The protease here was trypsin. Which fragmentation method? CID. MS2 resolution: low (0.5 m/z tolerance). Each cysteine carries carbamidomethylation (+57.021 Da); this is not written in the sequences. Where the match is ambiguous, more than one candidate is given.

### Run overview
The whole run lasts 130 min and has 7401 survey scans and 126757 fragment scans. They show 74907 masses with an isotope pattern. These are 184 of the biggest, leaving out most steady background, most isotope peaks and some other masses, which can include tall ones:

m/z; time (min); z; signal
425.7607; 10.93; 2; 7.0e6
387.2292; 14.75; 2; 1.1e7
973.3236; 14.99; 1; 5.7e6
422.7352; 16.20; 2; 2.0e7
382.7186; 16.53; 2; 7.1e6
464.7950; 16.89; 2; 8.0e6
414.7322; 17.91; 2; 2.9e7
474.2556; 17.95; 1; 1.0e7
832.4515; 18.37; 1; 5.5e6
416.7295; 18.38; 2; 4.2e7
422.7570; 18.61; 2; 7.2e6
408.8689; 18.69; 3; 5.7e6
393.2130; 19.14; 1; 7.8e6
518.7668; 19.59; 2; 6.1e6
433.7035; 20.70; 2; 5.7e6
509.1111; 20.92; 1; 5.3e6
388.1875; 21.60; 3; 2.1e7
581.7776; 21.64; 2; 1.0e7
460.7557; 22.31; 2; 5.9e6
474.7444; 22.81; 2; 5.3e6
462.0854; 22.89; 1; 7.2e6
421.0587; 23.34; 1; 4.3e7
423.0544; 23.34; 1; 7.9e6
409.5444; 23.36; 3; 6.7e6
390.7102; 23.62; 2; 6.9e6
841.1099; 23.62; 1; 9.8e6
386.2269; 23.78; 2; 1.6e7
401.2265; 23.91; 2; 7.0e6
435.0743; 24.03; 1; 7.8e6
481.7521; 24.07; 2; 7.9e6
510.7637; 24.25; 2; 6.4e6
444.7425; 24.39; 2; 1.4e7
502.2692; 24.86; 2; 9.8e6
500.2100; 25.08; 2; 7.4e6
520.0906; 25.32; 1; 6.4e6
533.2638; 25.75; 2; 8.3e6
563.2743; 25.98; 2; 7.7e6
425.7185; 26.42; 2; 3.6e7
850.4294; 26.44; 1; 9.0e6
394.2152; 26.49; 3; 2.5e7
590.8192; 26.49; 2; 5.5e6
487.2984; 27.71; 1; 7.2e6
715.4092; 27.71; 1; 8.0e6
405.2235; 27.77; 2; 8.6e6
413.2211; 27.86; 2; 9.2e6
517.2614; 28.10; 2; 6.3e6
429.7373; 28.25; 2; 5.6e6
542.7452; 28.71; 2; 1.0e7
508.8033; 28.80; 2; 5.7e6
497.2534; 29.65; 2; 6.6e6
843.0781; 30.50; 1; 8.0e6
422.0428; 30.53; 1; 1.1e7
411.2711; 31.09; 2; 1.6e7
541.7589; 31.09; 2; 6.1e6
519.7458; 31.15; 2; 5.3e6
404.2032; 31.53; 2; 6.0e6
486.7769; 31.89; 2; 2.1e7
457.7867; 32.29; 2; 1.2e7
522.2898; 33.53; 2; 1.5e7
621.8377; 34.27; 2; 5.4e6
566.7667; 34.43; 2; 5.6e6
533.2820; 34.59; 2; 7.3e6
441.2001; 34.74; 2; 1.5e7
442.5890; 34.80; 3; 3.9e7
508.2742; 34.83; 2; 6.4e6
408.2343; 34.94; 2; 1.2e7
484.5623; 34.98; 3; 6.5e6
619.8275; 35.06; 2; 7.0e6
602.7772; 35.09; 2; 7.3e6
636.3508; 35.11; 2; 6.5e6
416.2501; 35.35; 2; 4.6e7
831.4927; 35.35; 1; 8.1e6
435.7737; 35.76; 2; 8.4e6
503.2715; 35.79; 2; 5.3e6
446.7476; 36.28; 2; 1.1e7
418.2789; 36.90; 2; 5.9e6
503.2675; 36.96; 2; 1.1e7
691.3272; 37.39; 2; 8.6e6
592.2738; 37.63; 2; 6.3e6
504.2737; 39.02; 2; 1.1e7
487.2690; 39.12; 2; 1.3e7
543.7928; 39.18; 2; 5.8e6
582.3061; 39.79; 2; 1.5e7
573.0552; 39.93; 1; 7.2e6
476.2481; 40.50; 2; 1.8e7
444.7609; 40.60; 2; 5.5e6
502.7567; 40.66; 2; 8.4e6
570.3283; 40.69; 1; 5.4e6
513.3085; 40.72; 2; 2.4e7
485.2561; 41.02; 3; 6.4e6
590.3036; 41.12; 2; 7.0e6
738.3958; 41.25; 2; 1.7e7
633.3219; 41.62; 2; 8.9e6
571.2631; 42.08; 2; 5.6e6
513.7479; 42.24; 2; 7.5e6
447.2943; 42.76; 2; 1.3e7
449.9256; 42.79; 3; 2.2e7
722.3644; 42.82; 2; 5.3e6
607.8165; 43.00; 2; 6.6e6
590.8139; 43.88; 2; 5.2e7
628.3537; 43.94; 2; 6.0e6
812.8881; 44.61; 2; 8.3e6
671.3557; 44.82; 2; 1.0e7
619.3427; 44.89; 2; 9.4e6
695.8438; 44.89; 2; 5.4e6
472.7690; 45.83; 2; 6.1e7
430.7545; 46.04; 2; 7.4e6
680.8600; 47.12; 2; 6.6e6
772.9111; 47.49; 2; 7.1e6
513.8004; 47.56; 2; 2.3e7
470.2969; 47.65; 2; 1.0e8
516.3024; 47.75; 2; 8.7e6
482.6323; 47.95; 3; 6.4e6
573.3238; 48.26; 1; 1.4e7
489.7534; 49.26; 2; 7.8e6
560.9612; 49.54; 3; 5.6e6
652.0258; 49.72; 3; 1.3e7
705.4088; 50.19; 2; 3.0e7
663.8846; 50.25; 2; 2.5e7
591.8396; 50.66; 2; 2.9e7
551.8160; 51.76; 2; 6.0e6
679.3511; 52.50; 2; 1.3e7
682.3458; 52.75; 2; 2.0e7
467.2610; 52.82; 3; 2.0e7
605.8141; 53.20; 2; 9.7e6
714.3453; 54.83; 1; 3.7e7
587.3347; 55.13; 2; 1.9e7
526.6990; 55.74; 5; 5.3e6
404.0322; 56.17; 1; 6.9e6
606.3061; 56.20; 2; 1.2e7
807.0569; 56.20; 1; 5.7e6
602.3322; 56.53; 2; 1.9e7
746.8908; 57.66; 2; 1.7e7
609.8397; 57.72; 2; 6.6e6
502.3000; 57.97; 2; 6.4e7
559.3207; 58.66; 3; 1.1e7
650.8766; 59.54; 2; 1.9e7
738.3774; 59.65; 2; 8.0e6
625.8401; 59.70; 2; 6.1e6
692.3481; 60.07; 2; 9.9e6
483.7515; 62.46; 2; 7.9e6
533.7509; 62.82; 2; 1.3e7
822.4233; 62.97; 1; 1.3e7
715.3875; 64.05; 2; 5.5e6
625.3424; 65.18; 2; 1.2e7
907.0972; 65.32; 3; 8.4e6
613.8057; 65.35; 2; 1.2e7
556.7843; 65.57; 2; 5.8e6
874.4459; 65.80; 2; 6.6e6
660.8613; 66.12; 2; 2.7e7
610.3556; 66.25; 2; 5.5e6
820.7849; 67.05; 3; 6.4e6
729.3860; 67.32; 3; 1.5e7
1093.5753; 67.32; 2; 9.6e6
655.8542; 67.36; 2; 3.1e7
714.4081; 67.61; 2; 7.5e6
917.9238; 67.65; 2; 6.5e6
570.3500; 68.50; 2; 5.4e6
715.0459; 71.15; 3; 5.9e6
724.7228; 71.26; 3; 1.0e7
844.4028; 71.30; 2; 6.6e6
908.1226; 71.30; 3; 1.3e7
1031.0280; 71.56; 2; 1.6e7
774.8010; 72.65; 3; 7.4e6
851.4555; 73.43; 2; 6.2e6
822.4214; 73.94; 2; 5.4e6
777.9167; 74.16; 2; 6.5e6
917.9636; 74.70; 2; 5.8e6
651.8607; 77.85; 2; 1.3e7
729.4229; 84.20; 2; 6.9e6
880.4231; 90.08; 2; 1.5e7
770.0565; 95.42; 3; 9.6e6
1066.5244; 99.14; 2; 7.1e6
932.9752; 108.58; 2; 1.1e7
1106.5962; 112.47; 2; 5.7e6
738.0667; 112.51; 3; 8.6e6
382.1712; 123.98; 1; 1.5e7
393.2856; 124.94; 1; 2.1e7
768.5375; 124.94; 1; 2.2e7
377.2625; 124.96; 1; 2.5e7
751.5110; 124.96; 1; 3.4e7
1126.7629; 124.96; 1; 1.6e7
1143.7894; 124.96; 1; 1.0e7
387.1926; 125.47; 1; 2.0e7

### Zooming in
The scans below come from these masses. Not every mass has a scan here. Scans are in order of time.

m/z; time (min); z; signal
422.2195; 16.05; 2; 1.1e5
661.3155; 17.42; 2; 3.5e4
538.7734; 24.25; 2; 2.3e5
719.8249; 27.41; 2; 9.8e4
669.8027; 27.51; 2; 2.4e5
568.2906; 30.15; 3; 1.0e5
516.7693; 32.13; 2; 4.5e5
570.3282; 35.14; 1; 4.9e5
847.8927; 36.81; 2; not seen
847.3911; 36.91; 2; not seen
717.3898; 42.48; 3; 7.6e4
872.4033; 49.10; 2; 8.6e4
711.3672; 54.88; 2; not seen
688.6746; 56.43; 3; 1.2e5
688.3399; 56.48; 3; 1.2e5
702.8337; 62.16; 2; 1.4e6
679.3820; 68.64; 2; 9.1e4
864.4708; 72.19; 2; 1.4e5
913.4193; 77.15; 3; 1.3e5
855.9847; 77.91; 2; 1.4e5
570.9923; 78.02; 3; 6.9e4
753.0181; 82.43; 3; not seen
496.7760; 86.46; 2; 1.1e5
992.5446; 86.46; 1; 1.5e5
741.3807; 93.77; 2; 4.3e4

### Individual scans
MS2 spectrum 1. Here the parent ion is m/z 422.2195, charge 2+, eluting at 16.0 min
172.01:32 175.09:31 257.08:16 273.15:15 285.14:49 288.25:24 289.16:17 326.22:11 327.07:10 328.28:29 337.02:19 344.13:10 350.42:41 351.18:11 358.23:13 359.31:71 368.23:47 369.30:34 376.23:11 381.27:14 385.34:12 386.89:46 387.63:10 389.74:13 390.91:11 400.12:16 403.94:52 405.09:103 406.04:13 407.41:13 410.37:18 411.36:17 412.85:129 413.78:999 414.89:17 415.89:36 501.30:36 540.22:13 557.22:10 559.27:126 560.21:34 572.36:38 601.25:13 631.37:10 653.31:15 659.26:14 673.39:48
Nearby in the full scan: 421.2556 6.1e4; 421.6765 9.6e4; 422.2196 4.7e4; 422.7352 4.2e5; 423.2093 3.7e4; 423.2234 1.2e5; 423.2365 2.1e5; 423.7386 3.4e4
Candidate: no peptide assigned

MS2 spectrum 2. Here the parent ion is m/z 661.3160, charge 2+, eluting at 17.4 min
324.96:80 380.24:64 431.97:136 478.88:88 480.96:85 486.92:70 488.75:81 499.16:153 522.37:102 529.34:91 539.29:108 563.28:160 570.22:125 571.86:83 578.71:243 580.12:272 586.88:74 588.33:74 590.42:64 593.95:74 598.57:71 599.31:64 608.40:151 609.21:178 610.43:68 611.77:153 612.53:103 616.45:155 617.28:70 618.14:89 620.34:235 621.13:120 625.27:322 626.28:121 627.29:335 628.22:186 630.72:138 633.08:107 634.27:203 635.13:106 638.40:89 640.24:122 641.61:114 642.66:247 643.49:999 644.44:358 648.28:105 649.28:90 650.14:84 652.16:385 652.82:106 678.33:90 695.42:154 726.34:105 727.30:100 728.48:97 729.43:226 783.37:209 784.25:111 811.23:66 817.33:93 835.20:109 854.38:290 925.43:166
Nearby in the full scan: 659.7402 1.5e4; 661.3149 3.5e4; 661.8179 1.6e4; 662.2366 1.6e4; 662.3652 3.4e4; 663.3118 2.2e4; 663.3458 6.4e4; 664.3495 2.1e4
Candidate: GPNGAAAGVGAQHSQ
Confidence: 0.99
Peaks accounted for:
499.16 → y4
570.22 → y5
627.29 → y6
726.34 → y7
783.37 → y8
854.38 → y9
925.43 → y10
539.29 → b7
695.42 → b9
588.33 → b14²⁺
609.21 → y6-H2O
380.24 → b5-NH3
678.33 → b9-NH3
652.16 → precursor-H2O²⁺
784.25 → y8+i

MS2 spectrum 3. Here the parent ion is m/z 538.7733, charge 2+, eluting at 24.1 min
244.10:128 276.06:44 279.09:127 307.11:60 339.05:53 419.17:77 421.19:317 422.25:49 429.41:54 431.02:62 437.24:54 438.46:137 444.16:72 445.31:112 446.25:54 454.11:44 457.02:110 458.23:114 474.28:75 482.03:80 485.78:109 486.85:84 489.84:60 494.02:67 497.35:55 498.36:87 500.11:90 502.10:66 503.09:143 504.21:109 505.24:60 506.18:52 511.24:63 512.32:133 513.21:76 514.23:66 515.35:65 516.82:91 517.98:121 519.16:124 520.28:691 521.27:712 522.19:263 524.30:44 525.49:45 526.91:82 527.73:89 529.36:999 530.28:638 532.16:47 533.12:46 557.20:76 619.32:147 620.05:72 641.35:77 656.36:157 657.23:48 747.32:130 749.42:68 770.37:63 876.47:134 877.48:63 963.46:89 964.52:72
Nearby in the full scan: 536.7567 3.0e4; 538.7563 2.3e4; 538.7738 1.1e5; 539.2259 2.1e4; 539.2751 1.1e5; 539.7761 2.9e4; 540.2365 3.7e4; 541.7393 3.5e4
Candidate: ISEQVVNCK
Confidence: 0.99
Peaks accounted for:
307.11 → y2
421.19 → y3
520.28 → y4
619.32 → y5
747.32 → y6
876.47 → y7
963.46 → y8
458.23 → b4
557.20 → b5
656.36 → b6
770.37 → b7
422.25 → y3+i
657.23 → b6+i
877.48 → y7+i

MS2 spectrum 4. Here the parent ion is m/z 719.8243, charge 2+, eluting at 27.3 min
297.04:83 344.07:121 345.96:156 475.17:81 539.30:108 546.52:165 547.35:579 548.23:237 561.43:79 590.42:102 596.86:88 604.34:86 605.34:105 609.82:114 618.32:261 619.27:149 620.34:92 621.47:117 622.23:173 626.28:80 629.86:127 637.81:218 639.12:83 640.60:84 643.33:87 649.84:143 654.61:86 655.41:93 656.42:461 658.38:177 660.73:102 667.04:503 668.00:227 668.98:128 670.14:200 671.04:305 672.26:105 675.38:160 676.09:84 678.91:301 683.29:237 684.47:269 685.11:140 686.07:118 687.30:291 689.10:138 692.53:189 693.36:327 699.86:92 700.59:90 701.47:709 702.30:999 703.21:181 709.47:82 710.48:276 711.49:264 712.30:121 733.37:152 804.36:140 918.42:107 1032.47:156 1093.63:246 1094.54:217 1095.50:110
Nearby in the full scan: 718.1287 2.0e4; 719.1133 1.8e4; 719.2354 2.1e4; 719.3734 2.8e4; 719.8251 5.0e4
Candidate: YGGENNADGEALTK
Confidence: 0.90
Peaks accounted for:
561.43 → y5
618.32 → y6
733.37 → y7
804.36 → y8
918.42 → y9
1032.47 → y10
609.82 → y12²⁺

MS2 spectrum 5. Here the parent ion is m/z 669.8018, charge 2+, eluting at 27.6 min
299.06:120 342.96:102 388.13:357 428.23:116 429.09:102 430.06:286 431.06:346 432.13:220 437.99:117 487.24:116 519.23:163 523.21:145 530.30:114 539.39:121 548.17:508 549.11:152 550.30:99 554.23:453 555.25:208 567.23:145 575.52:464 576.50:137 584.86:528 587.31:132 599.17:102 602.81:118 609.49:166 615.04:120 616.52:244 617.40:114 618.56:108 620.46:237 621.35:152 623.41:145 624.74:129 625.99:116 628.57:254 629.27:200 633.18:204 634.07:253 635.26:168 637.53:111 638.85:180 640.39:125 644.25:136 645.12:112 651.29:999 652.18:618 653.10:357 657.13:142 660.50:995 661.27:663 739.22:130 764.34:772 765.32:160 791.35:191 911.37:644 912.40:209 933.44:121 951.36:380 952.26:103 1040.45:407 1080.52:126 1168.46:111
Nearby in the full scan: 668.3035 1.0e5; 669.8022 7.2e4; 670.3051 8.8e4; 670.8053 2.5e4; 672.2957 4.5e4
Candidate: VAQEFSECPSGK
Confidence: 0.99
Peaks accounted for:
388.13 → y4
548.17 → y5
764.34 → y7
911.37 → y8
1040.45 → y9
1168.46 → y10
584.86 → y10²⁺
620.46 → y11²⁺
299.06 → b3
428.23 → b4
791.35 → b7
951.36 → b8
644.25 → b6-H2O
933.44 → b8-H2O
660.50 → precursor-H2O²⁺
549.11 → y5+i
765.32 → y7+i
912.40 → y8+i
952.26 → b8+i

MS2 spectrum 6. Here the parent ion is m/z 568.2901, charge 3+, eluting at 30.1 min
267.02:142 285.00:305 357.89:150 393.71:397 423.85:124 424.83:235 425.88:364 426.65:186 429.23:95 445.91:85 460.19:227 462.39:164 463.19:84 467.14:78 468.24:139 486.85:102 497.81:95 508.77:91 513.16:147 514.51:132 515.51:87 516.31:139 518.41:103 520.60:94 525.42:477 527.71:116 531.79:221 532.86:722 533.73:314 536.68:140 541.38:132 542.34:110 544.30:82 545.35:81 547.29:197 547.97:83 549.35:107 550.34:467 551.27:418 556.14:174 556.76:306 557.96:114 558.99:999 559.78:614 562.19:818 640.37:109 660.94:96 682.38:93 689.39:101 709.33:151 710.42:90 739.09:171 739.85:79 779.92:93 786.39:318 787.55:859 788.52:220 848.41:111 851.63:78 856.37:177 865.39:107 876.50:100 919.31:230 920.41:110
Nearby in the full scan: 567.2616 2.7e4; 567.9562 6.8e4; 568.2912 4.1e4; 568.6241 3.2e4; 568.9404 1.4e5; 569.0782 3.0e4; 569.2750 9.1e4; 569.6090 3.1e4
Candidate: KPLADAIHSETSGGYR at M+1
Confidence: 0.99
Peaks accounted for:
640.37 → y6
856.37 → y8
682.38 → y13²⁺
739.09 → y14²⁺
787.55 → y15²⁺
709.33 → b7
423.85 → b8²⁺
467.14 → b9²⁺
531.79 → b10²⁺
525.42 → b5 or y15³⁺
562.19 → precursor-H2O³⁺
710.42 → b7+i

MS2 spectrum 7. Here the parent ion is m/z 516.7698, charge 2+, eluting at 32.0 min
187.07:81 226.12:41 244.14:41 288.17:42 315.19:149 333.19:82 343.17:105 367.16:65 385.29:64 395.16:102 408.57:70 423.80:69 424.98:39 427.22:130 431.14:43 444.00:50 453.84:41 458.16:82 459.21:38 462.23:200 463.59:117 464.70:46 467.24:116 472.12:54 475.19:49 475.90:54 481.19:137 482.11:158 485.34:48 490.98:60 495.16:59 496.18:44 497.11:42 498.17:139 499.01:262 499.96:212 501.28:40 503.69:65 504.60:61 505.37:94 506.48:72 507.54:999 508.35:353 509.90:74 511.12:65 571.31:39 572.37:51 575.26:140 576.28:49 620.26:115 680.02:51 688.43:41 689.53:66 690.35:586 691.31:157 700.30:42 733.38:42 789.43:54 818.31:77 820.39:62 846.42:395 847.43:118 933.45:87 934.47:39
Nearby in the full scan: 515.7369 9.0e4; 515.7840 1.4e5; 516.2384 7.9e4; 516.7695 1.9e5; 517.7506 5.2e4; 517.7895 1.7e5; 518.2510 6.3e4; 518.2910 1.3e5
Candidate: VSGVDLETGR
Confidence: 0.99
Peaks accounted for:
333.19 → y3
462.23 → y4
575.26 → y5
288.17 → y5²⁺
690.35 → y6
789.43 → y7
395.16 → y7²⁺
846.42 → y8
423.80 → y8²⁺
933.45 → y9
467.24 → y9²⁺
187.07 → b2
244.14 → b3
343.17 → b4
458.16 → b5
571.31 → b6
700.30 → b7
226.12 → b3-H2O
315.19 → a4 or y3-H2O
507.54 → precursor-H2O²⁺
576.28 → y5+i
691.31 → y6+i
847.43 → y8+i
934.47 → y9+i

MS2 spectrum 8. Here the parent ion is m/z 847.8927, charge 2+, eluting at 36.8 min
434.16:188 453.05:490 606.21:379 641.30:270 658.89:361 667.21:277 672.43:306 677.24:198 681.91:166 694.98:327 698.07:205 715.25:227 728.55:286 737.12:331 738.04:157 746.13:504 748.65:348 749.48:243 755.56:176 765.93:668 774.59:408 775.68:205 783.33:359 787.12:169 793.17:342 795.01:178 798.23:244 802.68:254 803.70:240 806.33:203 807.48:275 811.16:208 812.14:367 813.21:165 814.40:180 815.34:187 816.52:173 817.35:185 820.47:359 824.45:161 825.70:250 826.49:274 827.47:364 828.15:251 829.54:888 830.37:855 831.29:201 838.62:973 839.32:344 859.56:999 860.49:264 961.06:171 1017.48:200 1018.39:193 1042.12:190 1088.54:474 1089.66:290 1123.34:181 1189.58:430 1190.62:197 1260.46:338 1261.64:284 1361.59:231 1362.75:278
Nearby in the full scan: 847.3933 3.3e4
Candidate: RIFGDQDNAATATEGQ at M+1
Confidence: 0.99
Peaks accounted for:
434.16 → y4
606.21 → y6
677.24 → y7
748.65 → y8
1017.48 → b9
1088.54 → b10
1189.58 → b11
1361.59 → b13
746.13 → b14²⁺
774.59 → b15²⁺
814.40 → b7-H2O
815.34 → b7-NH3
838.62 → precursor-H2O²⁺
1089.66 → b10+i
1190.62 → b11+i

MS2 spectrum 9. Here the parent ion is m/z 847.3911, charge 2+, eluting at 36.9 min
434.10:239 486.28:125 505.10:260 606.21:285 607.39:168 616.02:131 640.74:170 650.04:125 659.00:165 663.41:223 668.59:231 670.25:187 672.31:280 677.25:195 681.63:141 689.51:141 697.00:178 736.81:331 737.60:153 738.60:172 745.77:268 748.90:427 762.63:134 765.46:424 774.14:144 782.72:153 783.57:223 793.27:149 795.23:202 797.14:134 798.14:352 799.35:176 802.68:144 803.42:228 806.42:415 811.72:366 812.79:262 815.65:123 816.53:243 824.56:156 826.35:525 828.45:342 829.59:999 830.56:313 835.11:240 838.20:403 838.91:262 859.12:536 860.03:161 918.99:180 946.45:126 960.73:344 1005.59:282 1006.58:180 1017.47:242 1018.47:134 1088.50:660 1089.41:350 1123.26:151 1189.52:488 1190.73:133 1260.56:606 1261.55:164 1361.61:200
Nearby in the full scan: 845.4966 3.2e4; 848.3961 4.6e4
Candidate: RIFGDQDNAATATEGQ
Confidence: 0.99
Peaks accounted for:
434.10 → y4
505.10 → y5
606.21 → y6
677.25 → y7
946.45 → b8
1017.47 → b9
1088.50 → b10
1189.52 → b11
1260.56 → b12
1361.61 → b13
838.20 → precursor-H2O²⁺
1018.47 → b9+i
1089.41 → b10+i
1261.55 → b12+i

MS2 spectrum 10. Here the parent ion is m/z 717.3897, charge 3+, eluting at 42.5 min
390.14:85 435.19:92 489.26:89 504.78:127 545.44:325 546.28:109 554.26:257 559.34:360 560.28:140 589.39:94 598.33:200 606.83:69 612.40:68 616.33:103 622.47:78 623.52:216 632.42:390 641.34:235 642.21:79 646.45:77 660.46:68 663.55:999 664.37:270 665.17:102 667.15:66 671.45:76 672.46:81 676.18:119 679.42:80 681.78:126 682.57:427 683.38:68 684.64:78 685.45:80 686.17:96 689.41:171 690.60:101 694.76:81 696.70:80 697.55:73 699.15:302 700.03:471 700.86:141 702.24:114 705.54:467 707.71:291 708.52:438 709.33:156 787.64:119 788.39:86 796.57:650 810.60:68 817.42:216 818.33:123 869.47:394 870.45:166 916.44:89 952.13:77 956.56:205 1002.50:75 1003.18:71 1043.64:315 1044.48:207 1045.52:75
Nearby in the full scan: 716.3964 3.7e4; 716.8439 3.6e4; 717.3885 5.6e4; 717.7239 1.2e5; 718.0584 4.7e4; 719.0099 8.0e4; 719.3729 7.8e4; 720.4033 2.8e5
Candidate: RPNNPSQLTVSSPNVPITTK
Confidence: 0.90
Peaks accounted for:
559.34 → y5
869.47 → y8
956.56 → y9
1043.64 → y10
622.47 → y12²⁺
504.78 → b9²⁺
554.26 → b10²⁺
796.57 → b15²⁺
952.13 → b18²⁺
1002.50 → b19²⁺
545.44 → b10-H2O²⁺
632.42 → b12-H2O²⁺
787.64 → b15-H2O²⁺
641.34 → b12²⁺ or y6-NH3
560.28 → y5+i
870.45 → y8+i
1044.48 → y10+i

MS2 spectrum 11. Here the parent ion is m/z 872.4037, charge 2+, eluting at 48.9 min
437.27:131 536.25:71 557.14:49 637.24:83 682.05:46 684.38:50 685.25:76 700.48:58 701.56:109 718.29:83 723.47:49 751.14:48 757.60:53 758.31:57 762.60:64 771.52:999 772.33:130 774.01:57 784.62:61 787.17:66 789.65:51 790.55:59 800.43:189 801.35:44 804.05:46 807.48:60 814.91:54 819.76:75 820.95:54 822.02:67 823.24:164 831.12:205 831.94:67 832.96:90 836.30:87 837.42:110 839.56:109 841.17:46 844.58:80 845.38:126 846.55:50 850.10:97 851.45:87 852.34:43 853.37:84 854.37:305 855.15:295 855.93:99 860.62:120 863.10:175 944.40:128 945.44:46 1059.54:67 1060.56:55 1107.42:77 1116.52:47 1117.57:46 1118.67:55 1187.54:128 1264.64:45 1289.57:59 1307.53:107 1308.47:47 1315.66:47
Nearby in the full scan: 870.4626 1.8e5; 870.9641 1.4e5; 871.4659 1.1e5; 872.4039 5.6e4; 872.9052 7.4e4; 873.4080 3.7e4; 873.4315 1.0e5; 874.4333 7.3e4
Candidate: SDPEQQCVYTVYVR
Confidence: 0.99
Peaks accounted for:
437.27 → y3
536.25 → y4
637.24 → y5
800.43 → y6
1059.54 → y8
1187.54 → y9
1315.66 → y10
771.52 → y12²⁺
557.14 → b5
685.25 → b6
845.38 → b7
944.40 → b8
1107.42 → b9
1307.53 → b11
1289.57 → b11-H2O
801.35 → y6+i
846.55 → b7+i
945.44 → b8+i
1060.56 → y8+i
1308.47 → b11+i

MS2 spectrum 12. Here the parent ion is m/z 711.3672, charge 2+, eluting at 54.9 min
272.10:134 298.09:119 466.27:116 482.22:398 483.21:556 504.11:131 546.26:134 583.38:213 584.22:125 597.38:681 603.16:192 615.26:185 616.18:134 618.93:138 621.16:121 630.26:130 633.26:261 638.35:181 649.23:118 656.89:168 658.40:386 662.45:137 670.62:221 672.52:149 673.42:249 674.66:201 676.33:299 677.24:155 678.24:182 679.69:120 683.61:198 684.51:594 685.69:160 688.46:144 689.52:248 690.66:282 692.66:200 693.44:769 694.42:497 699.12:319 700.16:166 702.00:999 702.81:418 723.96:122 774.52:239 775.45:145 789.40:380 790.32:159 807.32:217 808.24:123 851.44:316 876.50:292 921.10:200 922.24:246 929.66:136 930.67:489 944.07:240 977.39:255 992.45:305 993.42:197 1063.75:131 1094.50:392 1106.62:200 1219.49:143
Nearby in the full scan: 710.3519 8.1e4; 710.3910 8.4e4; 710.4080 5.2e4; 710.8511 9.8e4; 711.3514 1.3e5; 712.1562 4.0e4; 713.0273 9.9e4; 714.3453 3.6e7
Candidate: DTVETSPLLQYR
Confidence: 0.99
Peaks accounted for:
466.27 → y3
789.40 → y6
876.50 → y7
977.39 → y8
1106.62 → y9
546.26 → b5
633.26 → b6
298.09 → b3-H2O
615.26 → b6-H2O
702.00 → precursor-H2O²⁺
790.32 → y6+i

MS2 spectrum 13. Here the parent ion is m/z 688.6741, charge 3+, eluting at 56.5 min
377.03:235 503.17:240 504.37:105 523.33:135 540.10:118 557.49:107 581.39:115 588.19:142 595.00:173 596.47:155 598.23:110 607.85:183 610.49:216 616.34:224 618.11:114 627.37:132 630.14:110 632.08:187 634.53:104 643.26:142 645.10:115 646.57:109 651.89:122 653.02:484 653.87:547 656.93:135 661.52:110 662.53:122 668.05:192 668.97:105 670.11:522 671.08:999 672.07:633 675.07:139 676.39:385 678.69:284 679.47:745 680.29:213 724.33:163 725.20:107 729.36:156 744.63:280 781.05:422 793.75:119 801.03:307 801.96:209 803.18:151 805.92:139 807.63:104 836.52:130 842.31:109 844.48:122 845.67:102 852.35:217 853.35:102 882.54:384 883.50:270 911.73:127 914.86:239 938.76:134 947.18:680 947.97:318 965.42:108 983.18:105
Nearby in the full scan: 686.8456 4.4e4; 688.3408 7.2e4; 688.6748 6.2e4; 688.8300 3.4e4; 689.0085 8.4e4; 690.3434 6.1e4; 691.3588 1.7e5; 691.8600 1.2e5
Candidate: VAEYLNAHTGYDLLPDSGK at M+1
Confidence: 0.99
Peaks accounted for:
503.17 → y5
616.34 → y6
729.36 → y7
844.48 → y8
651.89 → y12²⁺
744.63 → y14²⁺
801.03 → y15²⁺
882.54 → y16²⁺
947.18 → y17²⁺
610.49 → b11²⁺
668.05 → b12²⁺
724.33 → b13²⁺
781.05 → b14²⁺

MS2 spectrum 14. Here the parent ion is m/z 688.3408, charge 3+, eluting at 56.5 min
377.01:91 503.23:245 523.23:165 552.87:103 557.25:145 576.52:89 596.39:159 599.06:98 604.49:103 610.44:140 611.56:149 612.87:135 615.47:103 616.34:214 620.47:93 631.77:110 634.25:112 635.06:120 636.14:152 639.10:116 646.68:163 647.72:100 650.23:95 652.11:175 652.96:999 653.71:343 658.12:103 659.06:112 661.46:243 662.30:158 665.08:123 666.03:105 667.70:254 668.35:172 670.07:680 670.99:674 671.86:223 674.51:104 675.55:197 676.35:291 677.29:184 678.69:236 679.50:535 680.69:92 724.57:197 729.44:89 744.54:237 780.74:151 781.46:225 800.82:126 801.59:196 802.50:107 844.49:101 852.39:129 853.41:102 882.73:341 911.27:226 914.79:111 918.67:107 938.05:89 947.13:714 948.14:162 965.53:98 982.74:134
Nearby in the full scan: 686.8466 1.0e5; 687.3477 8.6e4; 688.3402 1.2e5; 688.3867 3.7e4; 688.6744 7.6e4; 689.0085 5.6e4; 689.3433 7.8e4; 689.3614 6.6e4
Candidate: VAEYLNAHTGYDLLPDSGK
Confidence: 0.99
Peaks accounted for:
503.23 → y5
616.34 → y6
729.44 → y7
844.49 → y8
652.11 → y12²⁺
744.54 → y14²⁺
800.82 → y15²⁺
882.73 → y16²⁺
947.13 → y17²⁺
982.74 → y18²⁺
610.44 → b11²⁺
724.57 → b13²⁺

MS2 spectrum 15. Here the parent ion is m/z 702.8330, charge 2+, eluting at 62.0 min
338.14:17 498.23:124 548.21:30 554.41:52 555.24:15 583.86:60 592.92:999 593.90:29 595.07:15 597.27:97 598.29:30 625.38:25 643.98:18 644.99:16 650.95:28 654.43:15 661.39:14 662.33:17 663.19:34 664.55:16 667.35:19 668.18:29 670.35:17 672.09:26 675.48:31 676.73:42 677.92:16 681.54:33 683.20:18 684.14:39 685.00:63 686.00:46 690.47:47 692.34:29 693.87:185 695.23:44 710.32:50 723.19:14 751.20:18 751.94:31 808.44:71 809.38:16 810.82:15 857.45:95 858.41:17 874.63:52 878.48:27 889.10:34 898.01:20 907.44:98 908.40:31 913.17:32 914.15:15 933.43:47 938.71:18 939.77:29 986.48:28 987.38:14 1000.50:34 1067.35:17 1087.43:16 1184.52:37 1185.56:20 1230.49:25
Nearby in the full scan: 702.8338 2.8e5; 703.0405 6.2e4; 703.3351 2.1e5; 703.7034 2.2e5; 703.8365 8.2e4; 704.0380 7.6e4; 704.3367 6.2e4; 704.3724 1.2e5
Candidate: GYPTEFLVCYR
Confidence: 0.99
Peaks accounted for:
338.14 → y2
498.23 → y3
597.27 → y4
710.32 → y5
857.45 → y6
986.48 → y7
1184.52 → y9
592.92 → y9²⁺
548.21 → b5
695.23 → b6
808.44 → b7
907.44 → b8
1230.49 → b10
692.34 → y5-H2O
693.87 → precursor-H2O²⁺
598.29 → y4+i
809.38 → b7+i
858.41 → y6+i
908.40 → b8+i
987.38 → y7+i
1185.56 → y9+i

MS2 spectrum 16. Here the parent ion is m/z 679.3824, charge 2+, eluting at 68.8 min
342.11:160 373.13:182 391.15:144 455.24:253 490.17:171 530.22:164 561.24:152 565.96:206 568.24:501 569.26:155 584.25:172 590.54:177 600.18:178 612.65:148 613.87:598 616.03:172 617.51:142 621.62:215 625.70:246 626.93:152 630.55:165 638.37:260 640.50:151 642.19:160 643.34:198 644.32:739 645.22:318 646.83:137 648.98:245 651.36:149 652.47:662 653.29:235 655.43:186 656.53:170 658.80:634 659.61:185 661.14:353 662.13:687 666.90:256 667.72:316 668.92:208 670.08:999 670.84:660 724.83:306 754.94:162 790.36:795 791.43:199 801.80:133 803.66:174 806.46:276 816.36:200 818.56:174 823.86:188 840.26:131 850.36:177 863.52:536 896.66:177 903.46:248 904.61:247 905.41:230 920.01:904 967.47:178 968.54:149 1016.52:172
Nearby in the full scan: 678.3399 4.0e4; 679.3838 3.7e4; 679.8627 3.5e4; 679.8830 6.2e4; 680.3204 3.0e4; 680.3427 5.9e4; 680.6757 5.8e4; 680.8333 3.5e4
Candidate: DLILLGATAVEDK
Confidence: 0.99
Peaks accounted for:
391.15 → y3
490.17 → y4
561.24 → y5
662.13 → y6
790.36 → y8
903.46 → y9
1016.52 → y10
342.11 → b3
455.24 → b4
568.24 → b5
967.47 → b10
373.13 → y3-H2O
670.08 → precursor-H2O²⁺
569.26 → b5+i
791.43 → y8+i

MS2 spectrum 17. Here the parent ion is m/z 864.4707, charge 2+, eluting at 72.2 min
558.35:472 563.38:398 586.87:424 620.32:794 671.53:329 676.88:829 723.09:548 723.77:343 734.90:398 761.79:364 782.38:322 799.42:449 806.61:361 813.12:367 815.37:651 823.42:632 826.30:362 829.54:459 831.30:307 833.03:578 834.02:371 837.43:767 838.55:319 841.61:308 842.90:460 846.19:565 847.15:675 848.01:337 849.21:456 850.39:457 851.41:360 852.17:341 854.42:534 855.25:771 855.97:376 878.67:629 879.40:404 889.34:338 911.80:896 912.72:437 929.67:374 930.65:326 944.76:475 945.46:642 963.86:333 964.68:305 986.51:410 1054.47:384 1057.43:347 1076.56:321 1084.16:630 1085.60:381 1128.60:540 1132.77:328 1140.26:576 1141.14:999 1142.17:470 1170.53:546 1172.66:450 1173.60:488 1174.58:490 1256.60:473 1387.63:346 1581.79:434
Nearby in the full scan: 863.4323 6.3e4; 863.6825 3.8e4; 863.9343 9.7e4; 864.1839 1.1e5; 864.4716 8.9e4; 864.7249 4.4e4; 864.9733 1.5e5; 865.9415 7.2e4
Candidate: VQLMQEEAQLGQLLK
Confidence: 0.99
Peaks accounted for:
558.35 → y5
671.53 → y6
799.42 → y7
1128.60 → y10
1256.60 → y11
1387.63 → y12
1057.43 → b9
1170.53 → b10
1581.79 → b14
855.25 → precursor-H2O²⁺

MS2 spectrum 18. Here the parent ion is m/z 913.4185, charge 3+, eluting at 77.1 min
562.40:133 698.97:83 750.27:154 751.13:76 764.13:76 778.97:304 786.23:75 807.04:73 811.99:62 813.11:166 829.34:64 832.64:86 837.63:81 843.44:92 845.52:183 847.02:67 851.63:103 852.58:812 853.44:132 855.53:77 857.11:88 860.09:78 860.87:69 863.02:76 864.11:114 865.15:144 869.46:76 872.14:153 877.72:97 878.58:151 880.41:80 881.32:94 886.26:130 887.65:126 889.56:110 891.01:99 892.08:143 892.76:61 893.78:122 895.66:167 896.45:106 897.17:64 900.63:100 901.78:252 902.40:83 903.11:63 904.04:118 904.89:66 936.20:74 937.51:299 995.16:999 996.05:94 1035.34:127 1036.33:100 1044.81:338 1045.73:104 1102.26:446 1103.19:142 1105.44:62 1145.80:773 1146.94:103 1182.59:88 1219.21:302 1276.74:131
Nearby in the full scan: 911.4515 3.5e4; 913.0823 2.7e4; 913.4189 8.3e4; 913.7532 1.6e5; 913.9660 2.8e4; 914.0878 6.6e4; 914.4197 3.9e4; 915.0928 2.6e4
Candidate: DADFSDVDAVFCCLPHGTTQEIIK
Confidence: 0.99
Peaks accounted for:
889.56 → y8
562.40 → y10²⁺
698.97 → y12²⁺
778.97 → y13²⁺
852.58 → y14²⁺
901.78 → y15²⁺
937.51 → y16²⁺
995.16 → y17²⁺
1044.81 → y18²⁺
1102.26 → y19²⁺
1145.80 → y20²⁺
764.13 → y20³⁺
1219.21 → y21²⁺
1276.74 → y22²⁺
750.27 → b7
865.15 → b8
936.20 → b9
1035.34 → b10
1182.59 → b11
857.11 → b15²⁺
1105.44 → y10-H2O
751.13 → b7+i
1036.33 → b10+i

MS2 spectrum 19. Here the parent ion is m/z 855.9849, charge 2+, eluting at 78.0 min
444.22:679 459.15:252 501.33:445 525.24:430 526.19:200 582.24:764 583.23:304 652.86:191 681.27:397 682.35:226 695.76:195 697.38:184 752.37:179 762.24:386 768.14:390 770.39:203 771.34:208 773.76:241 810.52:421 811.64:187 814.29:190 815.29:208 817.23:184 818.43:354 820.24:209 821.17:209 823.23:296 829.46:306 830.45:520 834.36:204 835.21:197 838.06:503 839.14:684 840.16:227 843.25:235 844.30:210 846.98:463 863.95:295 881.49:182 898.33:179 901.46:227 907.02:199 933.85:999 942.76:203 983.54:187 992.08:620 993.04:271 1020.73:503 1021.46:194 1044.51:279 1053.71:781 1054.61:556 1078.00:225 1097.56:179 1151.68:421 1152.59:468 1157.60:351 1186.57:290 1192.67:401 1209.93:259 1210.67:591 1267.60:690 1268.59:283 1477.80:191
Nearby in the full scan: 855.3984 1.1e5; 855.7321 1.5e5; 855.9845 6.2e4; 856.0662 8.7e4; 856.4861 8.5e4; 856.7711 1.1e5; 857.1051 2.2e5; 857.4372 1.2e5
Candidate: AAVAVLGDLADTLGPISK
Confidence: 0.99
Peaks accounted for:
444.22 → y4
501.33 → y5
830.45 → y8
901.46 → y9
1186.57 → y12
525.24 → b6
582.24 → b7
697.38 → b8
810.52 → b9
881.49 → b10
1097.56 → b12
1210.67 → b13
1267.60 → b14
1477.80 → b16
1192.67 → b13-H2O
846.98 → precursor-H2O²⁺
526.19 → b6+i
583.23 → b7+i
811.64 → b9+i
1268.59 → b14+i

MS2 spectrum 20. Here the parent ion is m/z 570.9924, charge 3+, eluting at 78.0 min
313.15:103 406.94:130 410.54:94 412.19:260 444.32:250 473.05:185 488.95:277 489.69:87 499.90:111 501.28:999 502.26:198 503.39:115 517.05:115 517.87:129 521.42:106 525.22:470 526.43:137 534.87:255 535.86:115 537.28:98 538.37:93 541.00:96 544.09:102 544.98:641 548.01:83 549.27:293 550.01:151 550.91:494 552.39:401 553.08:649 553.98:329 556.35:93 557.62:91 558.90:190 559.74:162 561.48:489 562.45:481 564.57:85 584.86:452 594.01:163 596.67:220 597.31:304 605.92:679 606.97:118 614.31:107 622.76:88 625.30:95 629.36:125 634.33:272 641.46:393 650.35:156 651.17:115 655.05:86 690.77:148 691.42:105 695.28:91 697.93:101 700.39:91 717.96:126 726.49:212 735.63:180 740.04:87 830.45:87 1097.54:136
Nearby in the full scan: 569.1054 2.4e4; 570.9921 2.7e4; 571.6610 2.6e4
The same neutral mass as scan 19, at another charge and at about the same time. The peaks in common include scan 19's b6, b12, y4, y5 and y8.
Candidate: AAVAVLGDLADTLGPISK
Confidence: 0.90
Peaks accounted for:
444.32 → y4
501.28 → y5
614.31 → y6
830.45 → y8
594.01 → y12²⁺
650.35 → y13²⁺
735.63 → y15²⁺
313.15 → b4
412.19 → b5
525.22 → b6
1097.54 → b12
549.27 → b12²⁺
605.92 → b13²⁺
634.33 → b14²⁺
502.26 → y5+i

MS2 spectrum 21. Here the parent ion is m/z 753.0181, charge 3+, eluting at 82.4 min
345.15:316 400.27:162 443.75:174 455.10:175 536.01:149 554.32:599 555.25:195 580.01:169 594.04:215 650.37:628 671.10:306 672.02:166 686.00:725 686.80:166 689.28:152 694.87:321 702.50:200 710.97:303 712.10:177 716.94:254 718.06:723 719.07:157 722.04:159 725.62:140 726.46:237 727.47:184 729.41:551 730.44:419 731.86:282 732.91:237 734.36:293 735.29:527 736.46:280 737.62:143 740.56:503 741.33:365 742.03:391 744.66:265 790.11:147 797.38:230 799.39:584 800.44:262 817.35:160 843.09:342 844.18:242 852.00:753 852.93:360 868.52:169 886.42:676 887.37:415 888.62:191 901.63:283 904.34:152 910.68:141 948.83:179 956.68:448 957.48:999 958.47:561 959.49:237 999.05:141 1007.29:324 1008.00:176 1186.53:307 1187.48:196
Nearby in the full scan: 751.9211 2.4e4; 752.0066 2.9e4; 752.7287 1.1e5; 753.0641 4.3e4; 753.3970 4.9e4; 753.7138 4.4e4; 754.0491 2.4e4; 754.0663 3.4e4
Candidate: none found

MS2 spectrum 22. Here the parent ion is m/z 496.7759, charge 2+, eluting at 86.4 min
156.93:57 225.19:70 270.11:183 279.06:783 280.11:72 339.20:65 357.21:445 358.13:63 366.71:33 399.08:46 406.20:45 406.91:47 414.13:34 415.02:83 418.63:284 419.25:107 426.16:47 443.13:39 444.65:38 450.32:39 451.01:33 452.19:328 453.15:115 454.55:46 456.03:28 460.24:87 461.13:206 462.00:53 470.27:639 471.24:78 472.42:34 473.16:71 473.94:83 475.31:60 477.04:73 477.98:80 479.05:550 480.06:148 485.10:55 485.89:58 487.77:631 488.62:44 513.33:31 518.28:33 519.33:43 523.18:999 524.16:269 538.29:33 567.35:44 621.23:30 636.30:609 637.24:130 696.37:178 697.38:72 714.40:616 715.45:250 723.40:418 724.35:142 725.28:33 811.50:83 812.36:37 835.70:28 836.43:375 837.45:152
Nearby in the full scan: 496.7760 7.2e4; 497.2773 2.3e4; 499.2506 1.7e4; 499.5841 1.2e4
Candidate: GVLSLPFPY
Confidence: 0.99
Peaks accounted for:
279.06 → y2
426.16 → y3
523.18 → y4
636.30 → y5
723.40 → y6
836.43 → y7
270.11 → b3
357.21 → b4
470.27 → b5
567.35 → b6
714.40 → b7
811.50 → b8
339.20 → b4-H2O
696.37 → b7-H2O
487.77 → precursor-H2O²⁺
358.13 → b4+i
471.24 → b5+i
524.16 → y4+i
637.24 → y5+i
697.38 → b7-H2O+i
715.45 → b7+i
724.35 → y6+i
812.36 → b8+i
837.45 → y7+i

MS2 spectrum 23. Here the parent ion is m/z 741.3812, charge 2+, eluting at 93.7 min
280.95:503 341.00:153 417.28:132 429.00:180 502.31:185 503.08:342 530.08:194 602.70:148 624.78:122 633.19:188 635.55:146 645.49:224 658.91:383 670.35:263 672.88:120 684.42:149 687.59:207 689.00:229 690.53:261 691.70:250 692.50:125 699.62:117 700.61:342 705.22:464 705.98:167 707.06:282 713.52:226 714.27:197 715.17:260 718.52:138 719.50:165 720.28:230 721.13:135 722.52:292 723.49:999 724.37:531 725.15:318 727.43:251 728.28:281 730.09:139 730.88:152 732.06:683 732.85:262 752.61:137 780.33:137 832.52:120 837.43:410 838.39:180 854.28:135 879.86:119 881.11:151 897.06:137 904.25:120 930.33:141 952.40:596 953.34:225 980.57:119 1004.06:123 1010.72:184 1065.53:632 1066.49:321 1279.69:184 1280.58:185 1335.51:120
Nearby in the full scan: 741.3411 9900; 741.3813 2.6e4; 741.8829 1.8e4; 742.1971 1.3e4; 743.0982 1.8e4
Candidate: TTDVLDGFMELLK
Confidence: 0.99
Peaks accounted for:
502.31 → y4
633.19 → y5
780.33 → y6
837.43 → y7
952.40 → y8
1065.53 → y9
1279.69 → y11
417.28 → b4
530.08 → b5
980.57 → b9
1335.51 → b12
684.42 → b7-H2O
732.06 → precursor-H2O²⁺
838.39 → y7+i
953.34 → y8+i
1066.49 → y9+i
1280.58 → y11+i

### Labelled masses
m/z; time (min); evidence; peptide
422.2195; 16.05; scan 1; unassigned
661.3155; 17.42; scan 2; GPNGAAAGVGAQHSQ
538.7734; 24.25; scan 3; ISEQVVNCK
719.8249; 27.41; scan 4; YGGENNADGEALTK
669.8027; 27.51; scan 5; VAQEFSECPSGK
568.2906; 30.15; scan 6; KPLADAIHSETSGGYR at M+1
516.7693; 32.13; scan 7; VSGVDLETGR
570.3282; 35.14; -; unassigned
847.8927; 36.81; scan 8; RIFGDQDNAATATEGQ at M+1
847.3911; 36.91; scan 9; RIFGDQDNAATATEGQ
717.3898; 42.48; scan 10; RPNNPSQLTVSSPNVPITTK
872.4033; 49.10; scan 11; SDPEQQCVYTVYVR
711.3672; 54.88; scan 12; DTVETSPLLQYR
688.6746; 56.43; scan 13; VAEYLNAHTGYDLLPDSGK at M+1
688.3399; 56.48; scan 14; VAEYLNAHTGYDLLPDSGK
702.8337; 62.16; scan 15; GYPTEFLVCYR
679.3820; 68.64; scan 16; DLILLGATAVEDK
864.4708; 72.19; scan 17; VQLMQEEAQLGQLLK
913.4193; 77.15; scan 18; DADFSDVDAVFCCLPHGTTQEIIK
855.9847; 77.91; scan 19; AAVAVLGDLADTLGPISK
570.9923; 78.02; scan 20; AAVAVLGDLADTLGPISK
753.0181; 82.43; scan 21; unassigned
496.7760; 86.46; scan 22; GVLSLPFPY
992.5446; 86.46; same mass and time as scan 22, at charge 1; GVLSLPFPY
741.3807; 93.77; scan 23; TTDVLDGFMELLK